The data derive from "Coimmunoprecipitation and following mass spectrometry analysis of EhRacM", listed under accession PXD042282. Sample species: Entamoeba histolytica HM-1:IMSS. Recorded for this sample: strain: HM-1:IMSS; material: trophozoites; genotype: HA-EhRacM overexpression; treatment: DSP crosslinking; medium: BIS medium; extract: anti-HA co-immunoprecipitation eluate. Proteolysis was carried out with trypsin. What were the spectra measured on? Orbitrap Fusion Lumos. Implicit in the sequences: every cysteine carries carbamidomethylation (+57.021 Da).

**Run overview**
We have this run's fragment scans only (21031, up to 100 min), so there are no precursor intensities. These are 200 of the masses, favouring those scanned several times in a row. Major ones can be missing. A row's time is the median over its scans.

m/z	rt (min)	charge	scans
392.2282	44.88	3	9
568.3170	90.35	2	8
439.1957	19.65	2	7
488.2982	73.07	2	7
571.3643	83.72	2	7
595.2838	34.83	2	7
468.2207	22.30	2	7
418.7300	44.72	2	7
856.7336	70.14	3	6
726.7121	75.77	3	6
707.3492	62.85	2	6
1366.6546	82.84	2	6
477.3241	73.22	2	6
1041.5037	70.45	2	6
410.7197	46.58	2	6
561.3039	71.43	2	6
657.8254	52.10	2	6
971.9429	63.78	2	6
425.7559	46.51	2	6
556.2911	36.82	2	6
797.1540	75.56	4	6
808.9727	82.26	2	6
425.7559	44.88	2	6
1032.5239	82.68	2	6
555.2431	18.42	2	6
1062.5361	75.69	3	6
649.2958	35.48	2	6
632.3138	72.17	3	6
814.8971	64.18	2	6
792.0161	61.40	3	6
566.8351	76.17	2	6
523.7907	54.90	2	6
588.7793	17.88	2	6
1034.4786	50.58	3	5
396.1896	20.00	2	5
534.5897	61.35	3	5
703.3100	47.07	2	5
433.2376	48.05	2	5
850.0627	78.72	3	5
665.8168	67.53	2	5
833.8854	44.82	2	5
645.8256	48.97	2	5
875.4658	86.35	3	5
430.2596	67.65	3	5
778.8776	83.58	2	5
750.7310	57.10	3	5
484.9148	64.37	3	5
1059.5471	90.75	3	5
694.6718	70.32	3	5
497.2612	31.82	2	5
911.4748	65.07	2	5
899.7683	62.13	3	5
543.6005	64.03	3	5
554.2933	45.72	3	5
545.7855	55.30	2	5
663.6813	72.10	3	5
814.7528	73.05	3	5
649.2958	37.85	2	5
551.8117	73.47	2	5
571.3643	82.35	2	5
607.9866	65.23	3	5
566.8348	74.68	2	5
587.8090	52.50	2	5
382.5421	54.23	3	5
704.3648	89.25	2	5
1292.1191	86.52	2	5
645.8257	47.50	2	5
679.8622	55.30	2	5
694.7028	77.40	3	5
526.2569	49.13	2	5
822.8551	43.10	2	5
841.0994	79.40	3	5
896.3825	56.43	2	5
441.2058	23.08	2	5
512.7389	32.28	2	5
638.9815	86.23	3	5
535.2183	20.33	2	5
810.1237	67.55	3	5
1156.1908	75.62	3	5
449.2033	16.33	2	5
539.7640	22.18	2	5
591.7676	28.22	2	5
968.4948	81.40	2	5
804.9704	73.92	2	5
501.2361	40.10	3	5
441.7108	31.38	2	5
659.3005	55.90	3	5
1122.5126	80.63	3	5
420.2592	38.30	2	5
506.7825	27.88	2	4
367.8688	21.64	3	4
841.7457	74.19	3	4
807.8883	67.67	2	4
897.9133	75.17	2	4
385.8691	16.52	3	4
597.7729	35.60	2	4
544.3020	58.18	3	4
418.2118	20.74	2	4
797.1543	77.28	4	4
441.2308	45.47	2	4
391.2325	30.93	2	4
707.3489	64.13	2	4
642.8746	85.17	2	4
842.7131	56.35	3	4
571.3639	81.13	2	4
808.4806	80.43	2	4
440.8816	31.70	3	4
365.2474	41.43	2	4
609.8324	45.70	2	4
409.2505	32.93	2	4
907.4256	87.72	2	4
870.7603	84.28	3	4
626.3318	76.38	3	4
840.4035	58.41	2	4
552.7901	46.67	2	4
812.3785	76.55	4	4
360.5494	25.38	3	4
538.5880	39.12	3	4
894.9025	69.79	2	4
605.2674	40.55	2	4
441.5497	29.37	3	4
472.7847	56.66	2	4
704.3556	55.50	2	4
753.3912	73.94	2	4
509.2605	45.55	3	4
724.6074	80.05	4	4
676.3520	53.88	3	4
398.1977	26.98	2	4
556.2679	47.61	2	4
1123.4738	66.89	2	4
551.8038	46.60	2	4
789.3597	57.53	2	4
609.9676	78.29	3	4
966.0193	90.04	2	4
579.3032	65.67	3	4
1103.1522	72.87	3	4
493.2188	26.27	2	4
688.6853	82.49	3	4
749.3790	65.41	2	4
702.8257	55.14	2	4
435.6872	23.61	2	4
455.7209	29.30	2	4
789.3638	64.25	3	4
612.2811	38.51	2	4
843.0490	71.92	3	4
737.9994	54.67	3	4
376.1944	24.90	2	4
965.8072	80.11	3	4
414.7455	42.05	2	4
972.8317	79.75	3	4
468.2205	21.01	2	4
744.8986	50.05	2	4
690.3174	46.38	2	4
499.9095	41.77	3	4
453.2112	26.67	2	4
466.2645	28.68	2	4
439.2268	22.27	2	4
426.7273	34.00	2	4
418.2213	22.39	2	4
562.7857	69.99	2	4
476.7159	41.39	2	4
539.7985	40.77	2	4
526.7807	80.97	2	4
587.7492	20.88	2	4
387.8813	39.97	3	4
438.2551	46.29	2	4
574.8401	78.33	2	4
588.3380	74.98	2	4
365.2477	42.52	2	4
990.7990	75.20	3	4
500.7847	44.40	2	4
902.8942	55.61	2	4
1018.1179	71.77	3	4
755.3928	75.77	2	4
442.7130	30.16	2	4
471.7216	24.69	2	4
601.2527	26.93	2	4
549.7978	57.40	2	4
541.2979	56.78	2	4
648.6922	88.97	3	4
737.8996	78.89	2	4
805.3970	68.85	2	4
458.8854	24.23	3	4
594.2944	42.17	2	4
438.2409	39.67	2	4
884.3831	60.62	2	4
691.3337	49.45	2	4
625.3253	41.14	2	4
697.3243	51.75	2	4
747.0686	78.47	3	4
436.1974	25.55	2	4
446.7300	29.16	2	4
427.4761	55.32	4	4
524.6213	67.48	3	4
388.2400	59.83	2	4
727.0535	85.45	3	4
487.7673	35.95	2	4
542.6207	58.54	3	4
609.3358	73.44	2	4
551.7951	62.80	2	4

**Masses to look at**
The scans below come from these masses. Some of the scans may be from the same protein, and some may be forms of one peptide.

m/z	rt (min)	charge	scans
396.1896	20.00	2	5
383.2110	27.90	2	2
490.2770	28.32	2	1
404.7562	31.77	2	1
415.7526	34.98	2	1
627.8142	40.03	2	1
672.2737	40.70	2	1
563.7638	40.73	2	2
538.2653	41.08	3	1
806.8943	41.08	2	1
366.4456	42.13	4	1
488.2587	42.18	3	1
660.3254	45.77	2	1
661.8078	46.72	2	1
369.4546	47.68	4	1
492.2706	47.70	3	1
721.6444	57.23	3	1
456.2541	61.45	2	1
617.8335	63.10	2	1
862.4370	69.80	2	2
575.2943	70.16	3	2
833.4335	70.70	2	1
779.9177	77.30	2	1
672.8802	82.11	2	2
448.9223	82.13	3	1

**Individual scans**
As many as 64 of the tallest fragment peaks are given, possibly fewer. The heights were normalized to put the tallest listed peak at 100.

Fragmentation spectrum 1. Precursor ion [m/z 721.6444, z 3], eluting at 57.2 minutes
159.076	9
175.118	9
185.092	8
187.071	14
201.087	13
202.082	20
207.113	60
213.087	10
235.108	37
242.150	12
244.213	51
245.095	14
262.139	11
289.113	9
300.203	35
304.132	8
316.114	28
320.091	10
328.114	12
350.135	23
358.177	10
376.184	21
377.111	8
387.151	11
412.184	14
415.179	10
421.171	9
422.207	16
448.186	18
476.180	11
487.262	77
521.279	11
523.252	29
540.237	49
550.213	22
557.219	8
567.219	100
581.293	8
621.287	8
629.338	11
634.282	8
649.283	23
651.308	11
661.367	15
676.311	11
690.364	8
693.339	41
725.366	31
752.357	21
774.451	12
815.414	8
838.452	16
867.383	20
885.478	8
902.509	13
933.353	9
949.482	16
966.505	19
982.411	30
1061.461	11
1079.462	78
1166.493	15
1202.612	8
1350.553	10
Assignments: 207.11 is a2; 235.11 is b2; 262.14 is y2; 289.11 is internal SNS; 316.11 is internal DAE; 328.11 is internal PDD; 350.14 is b3; 358.18 is y3-H2O; 376.18 is y3; 387.15 is internal ADAE; 415.18 is internal DAEV; 421.17 is b4; 523.25 is y4; 540.24 is y9 2+; 550.21 is b5; 557.22 is internal PDDTQ; 621.29 is a6; 634.28 is y5-NH3; 649.28 is b6; 651.31 is y5; 752.36 is y6; 867.38 is y7; 982.41 is y8; 1061.46 is y9-H2O; 1079.46 is y9; 1166.49 is y10; 1350.55 is y12-NH3
Top hit: YADAEVFSNSPDDTQFNDK
Match probability: 99%
Next best: none in contention
Protein: Phosphotransferase (EHI_098290, A0A8U0WP42)

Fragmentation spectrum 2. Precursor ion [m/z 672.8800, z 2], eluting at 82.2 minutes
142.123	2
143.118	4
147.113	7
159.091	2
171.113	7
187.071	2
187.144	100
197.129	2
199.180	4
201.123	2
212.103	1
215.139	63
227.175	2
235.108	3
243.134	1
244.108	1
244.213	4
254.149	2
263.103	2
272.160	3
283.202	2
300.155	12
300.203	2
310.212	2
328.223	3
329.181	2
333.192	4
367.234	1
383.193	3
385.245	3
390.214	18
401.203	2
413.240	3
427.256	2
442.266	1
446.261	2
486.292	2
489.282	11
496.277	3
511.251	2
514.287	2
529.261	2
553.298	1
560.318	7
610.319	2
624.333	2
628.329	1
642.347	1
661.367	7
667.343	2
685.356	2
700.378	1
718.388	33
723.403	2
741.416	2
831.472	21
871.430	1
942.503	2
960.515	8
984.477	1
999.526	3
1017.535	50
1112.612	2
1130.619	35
Assignments: 143.12 is internal LG-CO; 147.11 is y1; 159.09 is imm(W); 171.11 is internal LG; 187.07 is internal GE; 187.14 is a2; 197.13 is b2-H2O; 199.18 is internal LL-CO; 215.14 is b2; 227.18 is internal LL; 243.13 is internal EL; 244.11 is internal GW; 254.15 is internal LGT-H2O; 272.16 is internal LGT; 300.16 is internal LGE; 310.21 is b3-H2O; 328.22 is b3; 329.18 is internal GTAV; 333.19 is y2; 367.23 is b4-H2O; 385.25 is b4; 390.21 is y3; 401.20 is internal ELGT; 413.24 is internal LLGE; 486.29 is a5; 489.28 is y4; 496.28 is b5-H2O; 514.29 is b5; 560.32 is y5; 661.37 is y6; 700.38 is y7-H2O; 718.39 is y7; 831.47 is y8; 942.50 is y9-H2O; 960.52 is y9; 999.53 is y10-H2O; 1017.54 is y10; 1112.61 is y11-H2O; 1130.62 is y11
Top hit: TLLGELGTAVGWK
Match probability: 99%
Next best: none in contention
Protein: 60S ribosomal protein L13, putative (EHI_017700, C4M3F3)

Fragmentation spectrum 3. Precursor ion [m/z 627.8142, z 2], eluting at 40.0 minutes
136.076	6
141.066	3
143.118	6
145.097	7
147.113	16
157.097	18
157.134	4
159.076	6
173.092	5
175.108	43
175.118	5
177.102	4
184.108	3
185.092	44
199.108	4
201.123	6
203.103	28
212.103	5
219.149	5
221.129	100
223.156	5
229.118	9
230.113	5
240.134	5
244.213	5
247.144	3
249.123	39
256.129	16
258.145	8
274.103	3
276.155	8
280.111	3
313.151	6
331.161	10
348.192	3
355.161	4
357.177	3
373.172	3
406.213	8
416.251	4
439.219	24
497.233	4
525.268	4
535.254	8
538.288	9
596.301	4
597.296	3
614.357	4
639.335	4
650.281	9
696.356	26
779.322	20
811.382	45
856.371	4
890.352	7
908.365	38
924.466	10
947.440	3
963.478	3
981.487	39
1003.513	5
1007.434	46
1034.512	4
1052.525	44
Assignments: 136.08 is imm(Y); 141.07 is internal GT-H2O; 145.10 is internal TA-CO; 147.11 is y1; 159.08 is internal GT; 173.09 is internal TA; 175.11 is a2; 185.09 is b2-H2O; 201.12 is internal TV; 203.10 is b2; 212.10 is internal TAG-H2O; 229.12 is internal ID; 230.11 is internal TAG; 256.13 is b3-H2O; 258.15 is y2-H2O; 274.10 is internal DGT; 276.16 is y2; 313.15 is b4-H2O; 331.16 is b4; 357.18 is internal AGID; 373.17 is internal DGTV; 439.22 is y3; 538.29 is y4; 639.34 is y5; 696.36 is y6; 811.38 is y7; 924.47 is y8; 963.48 is y9-H2O; 981.49 is y9; 1034.51 is y10-H2O; 1052.53 is y10
Top hit: TTAGIDGTVYEK
Match probability: 99%
Next best: none in contention
Protein: Phosphotransferase (EHI_098290, A0A8U0WP42)
Probably co-isolated: TFVEEDECVK, 2+, precursor 628.28. Ions: 249.12 is b2; 348.19 is b3; 406.21 is y3; 535.25 is y4; 650.28 is y5; 779.32 is y6; 908.37 is y7; 1007.43 is y8

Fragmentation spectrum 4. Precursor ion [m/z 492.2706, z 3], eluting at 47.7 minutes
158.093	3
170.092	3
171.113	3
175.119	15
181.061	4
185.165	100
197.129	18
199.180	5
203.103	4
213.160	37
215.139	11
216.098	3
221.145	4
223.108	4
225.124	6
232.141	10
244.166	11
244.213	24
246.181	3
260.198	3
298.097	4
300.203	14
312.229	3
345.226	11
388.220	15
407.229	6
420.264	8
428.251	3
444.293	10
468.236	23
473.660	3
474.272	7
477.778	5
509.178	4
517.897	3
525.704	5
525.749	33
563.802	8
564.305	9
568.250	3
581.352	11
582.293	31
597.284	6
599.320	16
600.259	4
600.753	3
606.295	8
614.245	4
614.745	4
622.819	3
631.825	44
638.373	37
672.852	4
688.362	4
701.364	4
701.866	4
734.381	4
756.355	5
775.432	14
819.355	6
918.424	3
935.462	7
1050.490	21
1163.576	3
Assignments: 158.09 is y1-NH3; 171.11 is internal LG; 175.12 is y1; 185.17 is a2; 213.16 is b2; 232.14 is y2; 298.10 is internal CH; 312.23 is b3; 345.23 is y3; 388.22 is y7 2+; 444.29 is y4; 468.24 is y8 2+; 525.75 is y9 2+; 581.35 is y5; 582.29 is y10 2+; 622.82 is y11-H2O 2+; 631.83 is y11 2+; 638.37 is y6; 688.36 is y12 2+; 775.43 is y7; 935.46 is y8; 1050.49 is y9; 1163.58 is y10
Top hit: VIVIDCHGHVLGR
Match probability: 99%
Next best: none in contention
Protein: a variant or close relative of 60S ribosomal protein L13, putative (EHI_017700, C4M3F3)

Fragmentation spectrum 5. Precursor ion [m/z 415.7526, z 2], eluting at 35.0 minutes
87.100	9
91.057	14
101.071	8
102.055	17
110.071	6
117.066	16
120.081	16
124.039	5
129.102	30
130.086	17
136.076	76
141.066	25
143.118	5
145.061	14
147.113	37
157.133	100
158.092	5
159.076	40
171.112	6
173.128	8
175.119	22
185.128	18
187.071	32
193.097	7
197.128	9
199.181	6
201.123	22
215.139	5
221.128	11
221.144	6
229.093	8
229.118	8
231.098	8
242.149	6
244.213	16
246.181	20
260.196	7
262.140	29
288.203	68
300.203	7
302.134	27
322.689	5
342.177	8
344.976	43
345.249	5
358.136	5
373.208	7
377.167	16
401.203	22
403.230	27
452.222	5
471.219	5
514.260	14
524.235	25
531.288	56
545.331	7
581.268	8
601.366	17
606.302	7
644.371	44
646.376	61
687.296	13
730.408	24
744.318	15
Assignments: 102.06 is imm(E); 129.10 is y1-H2O; 130.09 is y1-NH3; 147.11 is y1; 157.13 is a2; 185.13 is b2; 246.18 is y2; 302.13 is internal TEA; 345.25 is y3; 401.20 is internal TEAV; 545.33 is y5; 646.38 is y6
Top hit: AITEAVVK
Match probability: 85%
Next best: none of these (15%)
Protein: Phosphotransferase (EHI_098290, A0A8U0WP42)
Probably co-isolated: SGYFDDK, 2+, precursor 416.18. Ions: 145.06 is b2; 262.14 is y2; 377.17 is y3; 524.24 is y4; 687.30 is y5; 744.32 is y6

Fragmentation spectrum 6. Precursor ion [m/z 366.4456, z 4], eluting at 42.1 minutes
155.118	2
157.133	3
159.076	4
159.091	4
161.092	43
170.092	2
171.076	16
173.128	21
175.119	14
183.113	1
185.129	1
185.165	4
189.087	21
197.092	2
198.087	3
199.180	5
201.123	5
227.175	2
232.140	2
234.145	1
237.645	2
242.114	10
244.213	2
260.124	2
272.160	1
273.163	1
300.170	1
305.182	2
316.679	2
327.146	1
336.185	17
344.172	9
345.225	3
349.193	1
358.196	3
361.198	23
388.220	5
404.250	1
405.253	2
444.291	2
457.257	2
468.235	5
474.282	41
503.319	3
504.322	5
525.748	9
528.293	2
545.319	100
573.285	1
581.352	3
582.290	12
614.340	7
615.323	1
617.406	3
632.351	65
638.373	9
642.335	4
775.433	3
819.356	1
Assignments: 173.13 is a2; 175.12 is y1; 183.11 is b2-H2O; 201.12 is b2; 232.14 is y2; 345.23 is y3; 388.22 is y7 2+; 444.29 is y4; 468.24 is y8 2+; 525.75 is y9 2+; 573.29 is y10-H2O 2+; 581.35 is y5; 582.29 is y10 2+; 638.37 is y6; 775.43 is y7
Top hit: VTVIDCHGHVLGR
Match probability: 99%
Next best: none in contention
Protein: 60S ribosomal protein L13, putative (EHI_017700, C4M3F3)

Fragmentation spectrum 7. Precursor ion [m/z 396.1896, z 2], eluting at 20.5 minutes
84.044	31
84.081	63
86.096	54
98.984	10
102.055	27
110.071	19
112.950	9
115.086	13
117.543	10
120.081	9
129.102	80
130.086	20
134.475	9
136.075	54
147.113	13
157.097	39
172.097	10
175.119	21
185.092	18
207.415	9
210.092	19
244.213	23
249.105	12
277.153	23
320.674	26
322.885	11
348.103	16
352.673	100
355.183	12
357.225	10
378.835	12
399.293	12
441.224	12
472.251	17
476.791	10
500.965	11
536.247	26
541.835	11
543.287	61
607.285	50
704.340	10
Assignments: 157.10 is a2; 175.12 is y1; 185.09 is b2; 320.67 is y6-CH4SO 2+; 352.67 is y6 2+; 357.23 is y3-CH4SO; 472.25 is y4-CH4SO; 536.25 is y4; 543.29 is y5-CH4SO; 607.29 is y5; 704.34 is y6
Top hit: SPADM(+15.99)VR
Match probability: 99%
Next best: none in contention
Protein: 60S ribosomal protein L13, putative (EHI_017700, C4M3F3)

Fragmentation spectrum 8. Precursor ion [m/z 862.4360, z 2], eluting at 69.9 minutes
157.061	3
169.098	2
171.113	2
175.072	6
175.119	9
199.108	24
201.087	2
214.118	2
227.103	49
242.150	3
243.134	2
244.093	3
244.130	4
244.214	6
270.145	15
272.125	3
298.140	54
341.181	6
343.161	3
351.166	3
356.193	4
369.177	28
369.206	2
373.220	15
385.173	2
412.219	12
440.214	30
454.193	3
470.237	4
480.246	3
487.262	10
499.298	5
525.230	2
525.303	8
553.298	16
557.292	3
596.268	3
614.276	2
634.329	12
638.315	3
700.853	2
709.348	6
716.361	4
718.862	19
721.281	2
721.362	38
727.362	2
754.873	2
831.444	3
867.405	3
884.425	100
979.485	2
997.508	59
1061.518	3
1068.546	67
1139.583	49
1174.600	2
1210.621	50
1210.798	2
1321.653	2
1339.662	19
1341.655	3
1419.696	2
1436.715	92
Assignments: 157.06 is b2-H2O; 171.11 is internal PT-CO; 175.07 is b2; 175.12 is y1; 199.11 is internal PT; 201.09 is internal EA; 214.12 is internal AAA; 227.10 is internal PE; 270.15 is b3-H2O; 272.13 is internal EAA; 298.14 is internal PEA; 343.16 is internal EAAA; 356.19 is y3-NH3; 369.18 is internal PEAA; 373.22 is y3; 440.21 is internal PEAAA; 470.24 is y4-NH3; 487.26 is y4; 553.30 is internal PEAAAI; 634.33 is y5; 638.32 is b7-H2O; 709.35 is b8-H2O; 718.86 is y13 2+; 721.36 is y6; 727.36 is b8; 867.41 is y7-NH3; 884.43 is y7; 997.51 is y8; 1068.55 is y9; 1139.58 is y10; 1210.62 is y11; 1321.65 is y12-H2O; 1339.66 is y12; 1419.70 is y13-NH3; 1436.72 is y13
Top hit: SSIPEAAAIYSFNPTR
Match probability: 99%
Next best: none in contention
Protein: 60S ribosomal protein L13, putative (EHI_017700, C4M3F3)

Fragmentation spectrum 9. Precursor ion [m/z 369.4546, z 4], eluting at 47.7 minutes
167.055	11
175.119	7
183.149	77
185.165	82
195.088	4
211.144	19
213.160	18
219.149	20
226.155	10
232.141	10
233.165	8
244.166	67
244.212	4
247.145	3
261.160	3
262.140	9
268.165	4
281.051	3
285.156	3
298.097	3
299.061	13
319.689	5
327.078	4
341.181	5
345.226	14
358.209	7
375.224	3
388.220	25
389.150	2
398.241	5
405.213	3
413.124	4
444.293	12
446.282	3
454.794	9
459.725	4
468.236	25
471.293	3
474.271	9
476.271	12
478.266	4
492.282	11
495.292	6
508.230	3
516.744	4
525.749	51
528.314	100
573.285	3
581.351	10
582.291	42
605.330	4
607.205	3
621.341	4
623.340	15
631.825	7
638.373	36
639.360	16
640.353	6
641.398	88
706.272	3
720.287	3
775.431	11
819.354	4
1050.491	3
The same neutral mass as scan 4, in a different charge state and at about the same time. Shared peaks include that scan's y6, y7, y7 2+, y8 2+, y9, y9 2+, y10 2+ and y11 2+.
Assignments: 175.12 is y1; 185.17 is a2; 213.16 is b2; 232.14 is y2; 319.69 is y6 2+; 345.23 is y3; 388.22 is y7 2+; 389.15 is internal IDC; 413.12 is internal DCH; 444.29 is y4; 459.73 is y8-NH3 2+; 468.24 is y8 2+; 516.74 is y9-H2O 2+; 525.75 is y9 2+; 573.29 is y10-H2O 2+; 581.35 is y5; 582.29 is y10 2+; 621.34 is y6-NH3; 631.83 is y11 2+; 638.37 is y6; 775.43 is y7; 1050.49 is y9
Top hit: VIVIDCHGHVLGR
Match probability: 99%
Next best: none in contention
Protein: a variant or close relative of 60S ribosomal protein L13, putative (EHI_017700, C4M3F3)

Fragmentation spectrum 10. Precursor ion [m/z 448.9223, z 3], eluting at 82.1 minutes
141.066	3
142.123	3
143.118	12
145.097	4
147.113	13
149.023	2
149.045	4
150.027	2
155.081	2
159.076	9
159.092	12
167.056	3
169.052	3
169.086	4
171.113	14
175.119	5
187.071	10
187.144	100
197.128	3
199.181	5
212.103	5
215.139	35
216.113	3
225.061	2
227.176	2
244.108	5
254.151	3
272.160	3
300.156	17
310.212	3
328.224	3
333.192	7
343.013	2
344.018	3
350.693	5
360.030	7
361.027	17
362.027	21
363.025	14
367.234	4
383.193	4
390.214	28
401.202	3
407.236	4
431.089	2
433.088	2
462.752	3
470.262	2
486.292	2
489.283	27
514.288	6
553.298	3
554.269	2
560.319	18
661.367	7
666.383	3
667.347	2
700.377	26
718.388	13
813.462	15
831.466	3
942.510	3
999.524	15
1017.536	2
The same neutral mass as scan 2, at another charge and at about the same time. Shared peaks include that scan's y2, y3, y4, y5, y6, y7, y8 and y10.
Assignments: 141.07 is internal GT-H2O; 143.12 is internal LG-CO; 147.11 is y1; 159.08 is internal GT; 159.09 is imm(W); 171.11 is internal LG; 187.07 is internal GE; 187.14 is a2; 197.13 is b2-H2O; 199.18 is internal LL-CO; 215.14 is b2; 216.11 is internal GW-CO; 227.18 is internal LL; 244.11 is internal GW; 254.15 is internal LGT-H2O; 272.16 is internal LGT; 300.16 is internal LGE; 310.21 is b3-H2O; 328.22 is b3; 333.19 is y2; 350.69 is y7-H2O 2+; 367.23 is b4-H2O; 390.21 is y3; 401.20 is internal ELGT; 407.24 is y8-H2O 2+; 486.29 is a5; 489.28 is y4; 514.29 is b5; 560.32 is y5; 661.37 is y6; 666.38 is b7-H2O; 700.38 is y7-H2O; 718.39 is y7; 813.46 is y8-H2O; 831.47 is y8; 942.51 is y9-H2O; 999.52 is y10-H2O; 1017.54 is y10
Top hit: TLLGELGTAVGWK
Match probability: 99%
Next best: none in contention
Protein: 60S ribosomal protein L13, putative (EHI_017700, C4M3F3)

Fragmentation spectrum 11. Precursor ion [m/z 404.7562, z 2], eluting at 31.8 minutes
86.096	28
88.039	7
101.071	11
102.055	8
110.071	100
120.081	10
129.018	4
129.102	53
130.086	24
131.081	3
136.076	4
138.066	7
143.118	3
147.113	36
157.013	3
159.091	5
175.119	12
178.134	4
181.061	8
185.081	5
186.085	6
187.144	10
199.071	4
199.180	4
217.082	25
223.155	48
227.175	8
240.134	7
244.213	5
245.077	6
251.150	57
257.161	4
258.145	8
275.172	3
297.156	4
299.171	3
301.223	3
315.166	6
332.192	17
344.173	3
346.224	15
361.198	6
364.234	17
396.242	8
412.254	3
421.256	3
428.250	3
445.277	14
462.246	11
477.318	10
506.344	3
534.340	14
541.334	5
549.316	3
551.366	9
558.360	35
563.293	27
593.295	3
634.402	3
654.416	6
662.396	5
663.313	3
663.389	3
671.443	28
Assignments: 86.10 is imm(L/I); 101.07 is imm(Q); 110.07 is imm(H); 129.10 is y1-H2O; 130.09 is y1-NH3; 147.11 is y1; 186.09 is internal GQ; 199.18 is internal LL-CO; 223.16 is a2; 227.18 is internal LL; 251.15 is b2; 257.16 is y2-H2O; 258.15 is y2-NH3; 275.17 is y2; 299.17 is internal LGQ; 315.17 is y3-NH3; 332.19 is y3; 346.22 is b3-H2O; 364.23 is b3; 396.24 is precursor-NH3 2+; 412.25 is internal LLGQ; 428.25 is y4-NH3; 445.28 is y4; 477.32 is b4; 506.34 is a5; 534.34 is b5; 541.33 is y5-NH3; 558.36 is y5; 634.40 is a6; 654.42 is y6-NH3; 662.40 is b6; 671.44 is y6
Top hit: HLLLGQK
Match probability: 99%
Next best: none in contention
Protein: 60S ribosomal protein L13, putative (EHI_017700, C4M3F3)

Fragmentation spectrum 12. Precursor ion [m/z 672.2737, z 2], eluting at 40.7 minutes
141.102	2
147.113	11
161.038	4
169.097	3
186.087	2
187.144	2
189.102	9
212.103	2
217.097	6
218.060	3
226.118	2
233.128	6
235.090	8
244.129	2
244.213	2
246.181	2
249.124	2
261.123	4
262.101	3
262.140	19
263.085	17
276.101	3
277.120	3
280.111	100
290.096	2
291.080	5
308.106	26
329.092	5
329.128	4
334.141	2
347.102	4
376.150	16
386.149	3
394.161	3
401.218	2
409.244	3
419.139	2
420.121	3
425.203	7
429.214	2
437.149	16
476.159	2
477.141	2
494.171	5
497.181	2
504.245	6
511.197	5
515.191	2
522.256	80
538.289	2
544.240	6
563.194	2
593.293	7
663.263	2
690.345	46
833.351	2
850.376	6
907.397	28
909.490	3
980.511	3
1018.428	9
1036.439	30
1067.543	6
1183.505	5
Assignments: 141.10 is internal PA-CO; 147.11 is y1; 169.10 is internal PA; 218.06 is internal GC; 233.13 is internal PY-CO; 244.13 is y2-H2O; 249.12 is internal FE-CO; 261.12 is internal PY; 262.14 is y2; 277.12 is internal FE; 280.11 is a2; 290.10 is b2-H2O; 308.11 is b2; 329.09 is internal EGC-H2O; 329.13 is internal CPA; 334.14 is internal FEG; 347.10 is internal EGC; 376.15 is internal PYD; 386.15 is internal GCPA; 419.14 is b3-H2O; 425.20 is y3; 429.21 is internal PAPY; 437.15 is b3; 476.16 is b4-H2O; 494.17 is b4; 504.25 is y4-H2O; 522.26 is y4; 544.24 is internal PAPYD; 593.29 is y5; 663.26 is precursor-H2O 2+; 690.35 is y6; 833.35 is y7-NH3; 850.38 is y7; 907.40 is y8; 1018.43 is y9-H2O; 1036.44 is y9; 1183.51 is y10
Top hit: CFEGCPAPYDK
Match probability: 99%
Next best: none in contention
Protein: 60S ribosomal protein L13, putative (EHI_017700, C4M3F3)

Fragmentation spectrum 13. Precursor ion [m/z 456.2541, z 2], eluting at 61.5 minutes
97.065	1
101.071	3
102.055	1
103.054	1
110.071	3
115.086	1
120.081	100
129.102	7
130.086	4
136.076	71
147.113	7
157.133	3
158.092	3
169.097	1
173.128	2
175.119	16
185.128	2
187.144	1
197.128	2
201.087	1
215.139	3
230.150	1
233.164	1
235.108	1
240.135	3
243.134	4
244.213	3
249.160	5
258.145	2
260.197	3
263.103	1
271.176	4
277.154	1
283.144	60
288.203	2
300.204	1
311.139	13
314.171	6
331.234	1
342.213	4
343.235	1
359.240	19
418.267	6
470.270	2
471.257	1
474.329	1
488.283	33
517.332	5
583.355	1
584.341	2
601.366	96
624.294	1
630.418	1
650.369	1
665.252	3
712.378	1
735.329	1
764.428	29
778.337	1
Assignments: 102.06 is imm(E); 120.08 is imm(F); 136.08 is imm(Y); 157.13 is internal AI-CO; 158.09 is y1-NH3; 175.12 is y1; 185.13 is internal AI; 201.09 is internal EA; 215.14 is internal LE-CO; 243.13 is internal LE; 249.16 is internal YL-CO; 271.18 is y2-NH3; 277.15 is internal YL; 283.14 is a2; 288.20 is y2; 311.14 is b2; 314.17 is internal LEA; 342.21 is y3-NH3; 359.24 is y3; 470.27 is y4-H2O; 471.26 is y4-NH3; 488.28 is y4; 583.36 is y5-H2O; 584.34 is y5-NH3; 601.37 is y5; 764.43 is y6
Top hit: FYLEAIR
Match probability: 99%
Next best: none in contention
Protein: Phosphotransferase (EHI_098290, A0A8U0WP42)

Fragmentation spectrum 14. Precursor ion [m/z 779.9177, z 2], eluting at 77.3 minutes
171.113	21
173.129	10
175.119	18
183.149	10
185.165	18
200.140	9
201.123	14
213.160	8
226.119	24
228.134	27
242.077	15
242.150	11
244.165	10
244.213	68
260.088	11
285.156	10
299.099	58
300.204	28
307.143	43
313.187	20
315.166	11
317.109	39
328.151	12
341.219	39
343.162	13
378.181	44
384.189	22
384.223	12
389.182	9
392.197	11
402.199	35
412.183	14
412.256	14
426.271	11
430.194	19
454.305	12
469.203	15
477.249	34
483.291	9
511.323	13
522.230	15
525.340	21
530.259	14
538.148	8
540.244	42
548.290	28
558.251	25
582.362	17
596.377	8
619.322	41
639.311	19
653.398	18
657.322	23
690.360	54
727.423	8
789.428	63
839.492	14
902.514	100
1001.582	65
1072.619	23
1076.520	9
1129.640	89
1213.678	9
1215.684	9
Assignments: 171.11 is internal GL; 185.17 is internal VI-CO; 213.16 is internal VI; 228.13 is internal GLG; 242.08 is b3-H2O; 242.15 is internal LGA; 260.09 is b3; 299.10 is b4-H2O; 307.14 is y2; 313.19 is internal VAAA; 315.17 is internal GSGL; 317.11 is b4; 341.22 is internal LGAV; 378.18 is y3; 402.20 is a5; 412.18 is b5-H2O; 430.19 is b5; 469.20 is b6-H2O; 477.25 is y4; 530.26 is a7; 540.24 is b7-H2O; 548.29 is y5; 558.25 is b7; 619.32 is y6; 639.31 is b8-H2O; 657.32 is b8; 690.36 is y7; 789.43 is y8; 902.51 is y9; 1001.58 is y10; 1072.62 is y11; 1129.64 is y12
Top hit: DGSGLGAVIVAAAVACK
Match probability: 99%
Next best: none in contention
Protein: Phosphotransferase (EHI_098290, A0A8U0WP42)

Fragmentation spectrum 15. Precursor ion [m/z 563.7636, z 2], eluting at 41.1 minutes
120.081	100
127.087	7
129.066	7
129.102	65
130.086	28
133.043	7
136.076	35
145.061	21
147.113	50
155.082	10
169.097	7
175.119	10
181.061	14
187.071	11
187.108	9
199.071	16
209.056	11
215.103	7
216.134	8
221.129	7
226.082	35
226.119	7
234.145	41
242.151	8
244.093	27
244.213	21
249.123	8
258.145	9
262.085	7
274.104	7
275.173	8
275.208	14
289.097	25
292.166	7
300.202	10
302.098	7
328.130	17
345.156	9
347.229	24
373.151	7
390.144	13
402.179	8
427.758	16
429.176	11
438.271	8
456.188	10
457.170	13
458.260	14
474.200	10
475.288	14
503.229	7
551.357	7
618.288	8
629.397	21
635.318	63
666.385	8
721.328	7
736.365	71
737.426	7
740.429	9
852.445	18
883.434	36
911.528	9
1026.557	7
Assignments: 120.08 is imm(F); 129.10 is y1-H2O; 130.09 is y1-NH3; 133.04 is imm(C(cam)); 147.11 is y1; 216.13 is y2-H2O; 221.13 is internal FT-CO; 226.08 is b2-H2O; 234.15 is y2; 242.15 is internal QL; 244.09 is b2; 249.12 is internal FT; 262.09 is internal TC; 289.10 is internal CQ; 347.23 is y3; 373.15 is b3-H2O; 390.14 is internal TCQ; 402.18 is internal CQL; 458.26 is y4-NH3; 474.20 is b4-H2O; 475.29 is y4; 503.23 is internal TCQL; 618.29 is y5-NH3; 635.32 is y5; 736.37 is y6; 883.43 is y7
Top hit: ENFTCQLSK
Match probability: 99%
Next best: none in contention
Protein: Phosphotransferase (EHI_098290, A0A8U0WP42)

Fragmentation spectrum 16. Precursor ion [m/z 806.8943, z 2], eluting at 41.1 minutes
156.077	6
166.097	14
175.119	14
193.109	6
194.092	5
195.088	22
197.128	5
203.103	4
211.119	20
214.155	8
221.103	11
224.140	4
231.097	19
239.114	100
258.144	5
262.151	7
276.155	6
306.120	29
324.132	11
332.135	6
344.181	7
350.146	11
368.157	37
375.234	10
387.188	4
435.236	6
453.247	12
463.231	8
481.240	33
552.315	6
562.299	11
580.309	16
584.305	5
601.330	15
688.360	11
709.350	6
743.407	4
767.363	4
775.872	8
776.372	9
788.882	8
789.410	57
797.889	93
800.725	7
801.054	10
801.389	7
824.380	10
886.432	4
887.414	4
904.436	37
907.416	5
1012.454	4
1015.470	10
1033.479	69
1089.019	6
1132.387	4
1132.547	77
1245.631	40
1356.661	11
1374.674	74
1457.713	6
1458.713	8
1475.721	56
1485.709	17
Assignments: 175.12 is y1; 203.10 is internal TE-CO; 211.12 is a2; 221.10 is b2-H2O; 231.10 is internal TE; 239.11 is b2; 262.15 is y2; 344.18 is internal TEI; 350.15 is b3-H2O; 368.16 is b3; 375.23 is y3; 453.25 is a4; 463.23 is b4-H2O; 481.24 is b4; 552.32 is a5; 562.30 is b5-H2O; 580.31 is b5; 584.31 is y5-NH3; 601.33 is y5; 688.36 is y6; 709.35 is b6; 789.41 is y7; 797.89 is precursor-H2O 2+; 824.38 is b7; 886.43 is y8-H2O; 887.41 is y8-NH3; 904.44 is y8; 907.42 is b8-H2O; 1012.45 is b9; 1015.47 is y9-H2O; 1033.48 is y9; 1132.55 is y10; 1245.63 is y11; 1356.66 is y12-H2O; 1374.67 is y12; 1457.71 is y13-H2O; 1458.71 is y13-H2O isotope; 1475.72 is y13
Top hit: HTEIVEDTSPELSR
Match probability: 99%
Next best: none in contention
Protein: Phosphotransferase (EHI_098290, A0A8U0WP42)

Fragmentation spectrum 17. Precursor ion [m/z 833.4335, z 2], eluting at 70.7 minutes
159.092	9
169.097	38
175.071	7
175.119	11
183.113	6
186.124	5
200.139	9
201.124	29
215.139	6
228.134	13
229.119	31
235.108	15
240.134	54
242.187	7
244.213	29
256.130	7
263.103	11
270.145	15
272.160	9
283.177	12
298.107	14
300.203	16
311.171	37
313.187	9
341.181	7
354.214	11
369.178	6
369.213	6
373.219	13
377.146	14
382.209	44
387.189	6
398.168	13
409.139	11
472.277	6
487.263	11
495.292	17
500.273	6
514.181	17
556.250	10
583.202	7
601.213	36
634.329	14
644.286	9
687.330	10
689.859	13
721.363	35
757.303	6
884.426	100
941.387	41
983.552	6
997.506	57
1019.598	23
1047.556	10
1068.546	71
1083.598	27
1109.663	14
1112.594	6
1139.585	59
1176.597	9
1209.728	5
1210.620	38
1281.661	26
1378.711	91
Assignments: 169.10 is internal PA; 175.07 is b2; 175.12 is y1; 183.11 is internal SI-H2O; 201.12 is internal SI; 235.11 is internal SF; 240.13 is internal PAA; 270.15 is b3-H2O; 311.17 is internal PAAA; 369.21 is internal SIPA; 373.22 is y3; 382.21 is internal PAAAA; 398.17 is internal YSF; 487.26 is y4; 495.29 is internal PAAAAI; 634.33 is y5; 689.86 is y13 2+; 721.36 is y6; 884.43 is y7; 997.51 is y8; 1068.55 is y9; 1139.59 is y10; 1210.62 is y11; 1281.66 is y12; 1378.71 is y13
Top hit: SSIPAAAAIYSFNPTR
Match probability: 99%
Next best: none in contention
Protein: a variant or close relative of 60S ribosomal protein L13, putative (EHI_017700, C4M3F3)

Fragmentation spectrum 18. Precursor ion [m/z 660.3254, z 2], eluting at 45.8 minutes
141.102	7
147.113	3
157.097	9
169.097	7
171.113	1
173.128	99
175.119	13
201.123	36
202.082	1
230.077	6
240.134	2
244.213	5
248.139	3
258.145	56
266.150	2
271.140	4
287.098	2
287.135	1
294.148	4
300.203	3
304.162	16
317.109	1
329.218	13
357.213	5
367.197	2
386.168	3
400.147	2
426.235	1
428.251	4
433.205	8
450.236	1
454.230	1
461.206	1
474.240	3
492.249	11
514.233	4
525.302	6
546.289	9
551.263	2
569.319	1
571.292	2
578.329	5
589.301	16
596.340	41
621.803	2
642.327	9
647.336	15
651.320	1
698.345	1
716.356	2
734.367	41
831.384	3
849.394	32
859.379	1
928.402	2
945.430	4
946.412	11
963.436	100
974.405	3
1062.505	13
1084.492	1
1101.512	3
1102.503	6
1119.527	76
Assignments: 157.10 is internal GV; 171.11 is internal LG; 173.13 is a2; 175.12 is y1; 201.12 is b2; 202.08 is internal ND-CO; 230.08 is internal ND; 240.13 is b3-H2O; 258.15 is b3; 271.14 is internal GVN; 287.14 is y2-NH3; 304.16 is y2; 317.11 is internal NDS; 329.22 is a4; 357.21 is b4; 386.17 is internal GVND; 433.21 is y3; 454.23 is b5-NH3; 546.29 is y4; 551.26 is y10-H2O 2+; 647.34 is y5; 651.32 is precursor-H2O 2+; 716.36 is y6-H2O; 734.37 is y6; 831.38 is y7-H2O; 849.39 is y7; 945.43 is y8-H2O; 946.41 is y8-NH3; 963.44 is y8; 1062.51 is y9; 1101.51 is y10-H2O; 1102.50 is y10-NH3; 1119.53 is y10
Top hit: SLGVNDSTLEER
Match probability: 99%
Next best: none in contention
Protein: Phosphotransferase (EHI_098290, A0A8U0WP42)

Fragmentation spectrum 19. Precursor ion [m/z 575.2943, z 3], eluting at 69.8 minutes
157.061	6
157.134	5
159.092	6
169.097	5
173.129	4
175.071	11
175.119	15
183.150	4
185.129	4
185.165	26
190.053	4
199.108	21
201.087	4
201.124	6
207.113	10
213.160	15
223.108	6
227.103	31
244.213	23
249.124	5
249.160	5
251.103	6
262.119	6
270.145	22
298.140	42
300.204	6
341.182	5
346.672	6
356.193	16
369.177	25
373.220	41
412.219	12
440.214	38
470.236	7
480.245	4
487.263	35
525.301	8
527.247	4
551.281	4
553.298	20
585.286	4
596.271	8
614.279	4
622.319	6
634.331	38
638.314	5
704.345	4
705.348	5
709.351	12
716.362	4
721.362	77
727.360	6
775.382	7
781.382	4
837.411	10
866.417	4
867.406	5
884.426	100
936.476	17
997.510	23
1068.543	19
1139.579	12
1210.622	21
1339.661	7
The same neutral mass as scan 8, in a different charge state and at about the same time. Shared peaks include that scan's y5, y6, y7, y8, y9, y10, y11 and y12.
Assignments: 157.06 is b2-H2O; 157.13 is internal AI-CO; 173.13 is internal SI-CO; 175.07 is b2; 175.12 is y1; 185.13 is internal AI; 199.11 is internal PT; 201.09 is internal EA; 201.12 is internal SI; 223.11 is internal YS-CO; 227.10 is internal PE; 251.10 is internal YS; 262.12 is internal FN; 270.15 is b3-H2O; 298.14 is internal PEA; 356.19 is y3-NH3; 369.18 is internal PEAA; 373.22 is y3; 440.21 is internal PEAAA; 470.24 is y4-NH3; 487.26 is y4; 553.30 is internal PEAAAI; 585.29 is b6; 634.33 is y5; 638.31 is b7-H2O; 709.35 is b8-H2O; 721.36 is y6; 727.36 is b8; 866.42 is y7-H2O; 867.41 is y7-NH3; 884.43 is y7; 997.51 is y8; 1068.54 is y9; 1139.58 is y10; 1210.62 is y11; 1339.66 is y12
Top hit: SSIPEAAAIYSFNPTR
Match probability: 99%
Next best: none in contention
Protein: 60S ribosomal protein L13, putative (EHI_017700, C4M3F3)

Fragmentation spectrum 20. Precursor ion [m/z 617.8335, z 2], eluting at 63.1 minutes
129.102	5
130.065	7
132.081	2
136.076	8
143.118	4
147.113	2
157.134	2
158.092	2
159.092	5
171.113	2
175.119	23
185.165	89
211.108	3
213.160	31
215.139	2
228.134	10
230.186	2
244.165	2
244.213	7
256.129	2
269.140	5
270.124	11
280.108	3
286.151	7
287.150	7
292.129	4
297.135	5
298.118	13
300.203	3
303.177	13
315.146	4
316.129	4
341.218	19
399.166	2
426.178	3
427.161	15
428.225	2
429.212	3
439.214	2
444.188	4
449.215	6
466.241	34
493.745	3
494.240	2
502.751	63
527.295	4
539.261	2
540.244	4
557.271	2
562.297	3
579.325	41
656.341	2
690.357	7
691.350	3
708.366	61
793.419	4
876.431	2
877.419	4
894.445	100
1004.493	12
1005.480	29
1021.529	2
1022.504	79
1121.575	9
Assignments: 136.08 is imm(Y); 158.09 is y1-NH3; 159.09 is imm(W); 175.12 is y1; 185.17 is a2; 213.16 is b2; 228.13 is internal VQ; 286.15 is y2-NH3; 287.15 is internal QW-CO; 292.13 is internal YQ; 298.12 is internal WE-H2O; 303.18 is y2; 315.15 is internal QW; 316.13 is internal WE; 341.22 is b3; 426.18 is internal QWE-H2O; 429.21 is internal WEL; 439.21 is y6-NH3 2+; 444.19 is internal QWE; 449.22 is y3-NH3; 466.24 is y3; 502.75 is y7-H2O 2+; 527.30 is b4; 557.27 is internal QWEL; 562.30 is y4-NH3; 579.33 is y4; 656.34 is b5; 690.36 is y5-H2O; 708.37 is y5; 876.43 is y6-H2O; 877.42 is y6-NH3; 894.45 is y6; 1004.49 is y7-H2O; 1005.48 is y7-NH3; 1022.50 is y7; 1121.58 is y8
Top hit: LVQWELYQR
Match probability: 99%
Next best: none in contention
Protein: 60S ribosomal protein L13, putative (EHI_017700, C4M3F3)

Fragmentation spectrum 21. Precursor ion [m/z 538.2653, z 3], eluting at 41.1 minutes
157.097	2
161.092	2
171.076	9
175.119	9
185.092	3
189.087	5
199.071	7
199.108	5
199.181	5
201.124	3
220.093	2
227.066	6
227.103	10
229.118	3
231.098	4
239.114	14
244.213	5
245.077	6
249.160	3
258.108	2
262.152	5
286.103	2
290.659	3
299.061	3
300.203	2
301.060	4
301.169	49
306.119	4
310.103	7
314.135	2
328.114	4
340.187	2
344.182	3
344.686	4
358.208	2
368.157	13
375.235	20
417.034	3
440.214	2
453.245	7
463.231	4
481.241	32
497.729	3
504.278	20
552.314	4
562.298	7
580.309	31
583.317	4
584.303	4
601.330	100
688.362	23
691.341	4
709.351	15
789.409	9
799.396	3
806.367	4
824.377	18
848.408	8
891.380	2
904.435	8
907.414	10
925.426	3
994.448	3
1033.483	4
Same neutral mass as scan 16, in a different charge state and at about the same time. Recurring here: that scan's y1, y2, y3, y5, y6, y7, y8 and y9.
Assignments: 157.10 is internal SP-CO; 161.09 is internal TS-CO; 171.08 is internal TS-H2O; 175.12 is y1; 185.09 is internal SP; 189.09 is internal TS; 199.11 is internal PE-CO; 201.12 is internal LS; 227.07 is internal ED-H2O; 227.10 is internal PE; 229.12 is internal VE; 231.10 is internal TE; 239.11 is b2; 245.08 is internal ED; 262.15 is y2; 290.66 is b5 2+; 301.17 is y5 2+; 314.14 is internal SPE; 340.19 is internal PEL; 344.18 is internal TEI; 344.69 is y6 2+; 358.21 is y3-NH3; 368.16 is b3; 375.24 is y3; 453.25 is a4; 463.23 is b4-H2O; 481.24 is b4; 497.73 is b9-H2O 2+; 504.28 is y4; 552.31 is a5; 562.30 is b5-H2O; 580.31 is b5; 583.32 is y5-H2O; 584.30 is y5-NH3; 601.33 is y5; 688.36 is y6; 691.34 is b6-H2O; 709.35 is b6; 789.41 is y7; 806.37 is b7-H2O; 824.38 is b7; 904.44 is y8; 907.41 is b8-H2O; 925.43 is b8; 994.45 is b9-H2O; 1033.48 is y9
Top hit: HTEIVEDTSPELSR
Match probability: 99%
Next best: none in contention
Protein: Phosphotransferase (EHI_098290, A0A8U0WP42)

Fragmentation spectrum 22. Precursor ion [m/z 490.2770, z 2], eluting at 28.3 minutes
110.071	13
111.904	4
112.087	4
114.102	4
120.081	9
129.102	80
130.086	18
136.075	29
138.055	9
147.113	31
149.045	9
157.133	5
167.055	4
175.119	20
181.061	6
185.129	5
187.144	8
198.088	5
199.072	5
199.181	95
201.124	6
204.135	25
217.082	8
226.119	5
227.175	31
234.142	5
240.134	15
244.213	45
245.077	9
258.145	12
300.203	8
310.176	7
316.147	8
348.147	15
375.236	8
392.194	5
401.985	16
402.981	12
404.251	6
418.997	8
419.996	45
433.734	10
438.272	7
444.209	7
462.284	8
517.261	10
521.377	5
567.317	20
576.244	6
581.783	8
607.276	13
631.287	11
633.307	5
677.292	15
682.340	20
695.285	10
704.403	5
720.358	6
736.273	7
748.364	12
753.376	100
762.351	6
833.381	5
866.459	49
Assignments: 129.10 is y1-H2O; 130.09 is y1-NH3; 136.08 is imm(Y); 147.11 is y1; 157.13 is internal LA-CO; 185.13 is internal LA; 199.18 is a2; 217.08 is internal DE-CO; 227.18 is b2; 240.13 is internal EK-H2O; 245.08 is internal DE; 258.15 is internal EK; 310.18 is y2; 433.73 is y7 2+; 438.27 is y3; 444.21 is internal ADEK; 567.32 is y4; 682.34 is y5; 753.38 is y6; 866.46 is y7
Top hit: ILADEKYK
Match probability: 99%
Next best: none in contention
Protein: 60S ribosomal protein L13, putative (EHI_017700, C4M3F3)

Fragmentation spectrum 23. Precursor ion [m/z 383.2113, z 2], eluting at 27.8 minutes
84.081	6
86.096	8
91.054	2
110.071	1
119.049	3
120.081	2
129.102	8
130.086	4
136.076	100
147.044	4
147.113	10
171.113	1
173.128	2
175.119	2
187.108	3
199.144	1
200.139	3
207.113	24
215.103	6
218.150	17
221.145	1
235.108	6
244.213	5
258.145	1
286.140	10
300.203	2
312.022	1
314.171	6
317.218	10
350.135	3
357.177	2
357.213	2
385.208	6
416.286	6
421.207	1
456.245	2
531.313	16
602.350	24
Assignments: 84.08 is imm(K-NH3); 129.10 is y1-H2O; 130.09 is y1-NH3; 136.08 is imm(Y); 147.11 is y1; 171.11 is internal VA; 187.11 is internal DV-CO; 199.14 is internal VV; 200.14 is y2-H2O; 207.11 is a2; 215.10 is internal DV; 218.15 is y2; 235.11 is b2; 286.14 is internal ADV; 314.17 is internal DVV; 317.22 is y3; 350.14 is b3; 385.21 is internal ADVV; 416.29 is y4; 531.31 is y5; 602.35 is y6
Top hit: YADVVAK
Match probability: 99%
Next best: none in contention
Protein: 60S ribosomal protein L13, putative (EHI_017700, C4M3F3)

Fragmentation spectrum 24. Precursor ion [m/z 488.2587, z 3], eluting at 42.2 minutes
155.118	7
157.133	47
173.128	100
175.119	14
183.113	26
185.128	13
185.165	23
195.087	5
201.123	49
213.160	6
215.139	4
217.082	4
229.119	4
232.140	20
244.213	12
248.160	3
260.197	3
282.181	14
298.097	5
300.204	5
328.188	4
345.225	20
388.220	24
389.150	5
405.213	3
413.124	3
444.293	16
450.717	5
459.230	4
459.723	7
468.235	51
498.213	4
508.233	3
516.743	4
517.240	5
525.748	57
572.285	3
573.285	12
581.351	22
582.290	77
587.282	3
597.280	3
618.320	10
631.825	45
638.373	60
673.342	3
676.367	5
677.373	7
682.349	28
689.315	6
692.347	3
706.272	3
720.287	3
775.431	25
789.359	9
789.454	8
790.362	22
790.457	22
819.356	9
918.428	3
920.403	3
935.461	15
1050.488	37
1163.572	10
The same neutral mass as scan 6, at another charge and at about the same time. Recurring here: scan 6's y4, y5, y6, y7, y7 2+, y8 2+, y9 2+ and y10 2+.
Assignments: 173.13 is a2; 175.12 is y1; 183.11 is b2-H2O; 185.17 is internal VI-CO; 195.09 is internal HG; 201.12 is b2; 213.16 is internal VI; 229.12 is internal ID; 232.14 is y2; 282.18 is b3-H2O; 298.10 is internal CH; 328.19 is internal VID; 345.23 is y3; 388.22 is y7 2+; 389.15 is internal IDC; 413.12 is internal DCH; 444.29 is y4; 459.72 is y8-NH3 2+; 468.24 is y8 2+; 516.74 is y9-H2O 2+; 517.24 is y9-NH3 2+; 525.75 is y9 2+; 573.29 is y10-H2O 2+; 581.35 is y5; 582.29 is y10 2+; 631.83 is y11 2+; 638.37 is y6; 673.34 is y12-H2O 2+; 682.35 is y12 2+; 775.43 is y7; 918.43 is y8-NH3; 935.46 is y8; 1050.49 is y9; 1163.57 is y10
Top hit: VTVIDCHGHVLGR
Match probability: 99%
Next best: none in contention
Protein: 60S ribosomal protein L13, putative (EHI_017700, C4M3F3)

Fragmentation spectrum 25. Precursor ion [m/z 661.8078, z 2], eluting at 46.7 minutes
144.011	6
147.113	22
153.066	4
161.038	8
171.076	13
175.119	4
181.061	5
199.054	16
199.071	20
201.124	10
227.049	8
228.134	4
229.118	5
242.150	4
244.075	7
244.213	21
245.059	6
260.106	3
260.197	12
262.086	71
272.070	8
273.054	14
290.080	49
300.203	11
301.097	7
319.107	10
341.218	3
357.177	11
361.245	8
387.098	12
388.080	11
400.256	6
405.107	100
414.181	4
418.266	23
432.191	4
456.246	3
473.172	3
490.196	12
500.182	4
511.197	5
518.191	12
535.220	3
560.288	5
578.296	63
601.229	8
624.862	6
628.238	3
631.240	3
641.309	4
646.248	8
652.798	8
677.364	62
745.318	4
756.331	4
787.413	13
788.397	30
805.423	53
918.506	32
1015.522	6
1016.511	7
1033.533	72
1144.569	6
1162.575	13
Assignments: 147.11 is y1; 201.12 is internal DL-CO; 228.13 is internal QV; 229.12 is internal DL; 242.15 is internal LQ; 260.11 is internal VC; 260.20 is y2; 262.09 is a2; 272.07 is b2-H2O; 290.08 is b2; 301.10 is internal CGT-H2O; 319.11 is internal CGT; 341.22 is internal LQV; 357.18 is internal DLQ; 361.25 is y3; 387.10 is b3-H2O; 400.26 is y4-H2O; 405.11 is b3; 418.27 is y4; 432.19 is internal CGTL; 456.25 is internal DLQV; 490.20 is a4; 500.18 is b4-H2O; 518.19 is b4; 560.29 is y5-H2O; 578.30 is y5; 628.24 is b5-H2O; 646.25 is b5; 652.80 is precursor-H2O 2+; 677.36 is y6; 745.32 is b6; 787.41 is y7-H2O; 788.40 is y7-NH3; 805.42 is y7; 918.51 is y8; 1015.52 is y9-H2O; 1016.51 is y9-NH3; 1033.53 is y9; 1144.57 is y10-H2O; 1162.58 is y10
Top hit: CEDLQVCGTLK
Match probability: 99%
Next best: none in contention
Protein: 60S ribosomal protein L13, putative (EHI_017700, C4M3F3)

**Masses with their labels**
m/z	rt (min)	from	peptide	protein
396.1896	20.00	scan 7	SPADM(+15.99)VR	60S ribosomal protein L13, putative (C4M3F3)
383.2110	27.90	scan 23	YADVVAK	60S ribosomal protein L13, putative (C4M3F3)
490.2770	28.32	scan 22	ILADEKYK	60S ribosomal protein L13, putative (C4M3F3)
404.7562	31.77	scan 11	HLLLGQK	60S ribosomal protein L13, putative (C4M3F3)
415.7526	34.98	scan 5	AITEAVVK	Phosphotransferase (A0A8U0WP42)
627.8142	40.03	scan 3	TTAGIDGTVYEK	Phosphotransferase (A0A8U0WP42)
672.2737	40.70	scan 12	CFEGCPAPYDK	60S ribosomal protein L13, putative (C4M3F3)
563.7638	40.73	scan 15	ENFTCQLSK	Phosphotransferase (A0A8U0WP42)
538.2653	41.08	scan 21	HTEIVEDTSPELSR	Phosphotransferase (A0A8U0WP42)
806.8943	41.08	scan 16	HTEIVEDTSPELSR	Phosphotransferase (A0A8U0WP42)
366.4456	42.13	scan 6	VTVIDCHGHVLGR	60S ribosomal protein L13, putative (C4M3F3)
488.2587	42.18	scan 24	VTVIDCHGHVLGR	60S ribosomal protein L13, putative (C4M3F3)
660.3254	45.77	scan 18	SLGVNDSTLEER	Phosphotransferase (A0A8U0WP42)
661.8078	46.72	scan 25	CEDLQVCGTLK	60S ribosomal protein L13, putative (C4M3F3)
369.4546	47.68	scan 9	VIVIDCHGHVLGR	a variant or close relative of 60S ribosomal protein L13, putative (C4M3F3)
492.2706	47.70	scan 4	VIVIDCHGHVLGR	a variant or close relative of 60S ribosomal protein L13, putative (C4M3F3)
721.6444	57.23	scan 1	YADAEVFSNSPDDTQFNDK	Phosphotransferase (A0A8U0WP42)
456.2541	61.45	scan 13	FYLEAIR	Phosphotransferase (A0A8U0WP42)
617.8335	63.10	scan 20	LVQWELYQR	60S ribosomal protein L13, putative (C4M3F3)
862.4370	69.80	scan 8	SSIPEAAAIYSFNPTR	60S ribosomal protein L13, putative (C4M3F3)
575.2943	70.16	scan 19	SSIPEAAAIYSFNPTR	60S ribosomal protein L13, putative (C4M3F3)
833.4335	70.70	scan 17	SSIPAAAAIYSFNPTR	a variant or close relative of 60S ribosomal protein L13, putative (C4M3F3)
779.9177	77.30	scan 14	DGSGLGAVIVAAAVACK	Phosphotransferase (A0A8U0WP42)
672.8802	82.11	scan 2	TLLGELGTAVGWK	60S ribosomal protein L13, putative (C4M3F3)
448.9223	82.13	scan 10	TLLGELGTAVGWK	60S ribosomal protein L13, putative (C4M3F3)

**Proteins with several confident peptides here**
- Scans 1, 3, 5, 13, 14, 15, 16, 18 and 21: 8 peptides of Phosphotransferase (EHI_098290, A0A8U0WP42). These scans cover residues 296-314, 321-334, 341-352, 357-364, 389-400, 407-413 and 419-444 of its 445 residues.
- Scans 2, 4, 6, 7, 8, 9, 10, 11, 12, 17, 19, 20, 22, 23, 24 and 25: 12 peptides of 60S ribosomal protein L13, putative (EHI_017700, C4M3F3) or of its close relatives.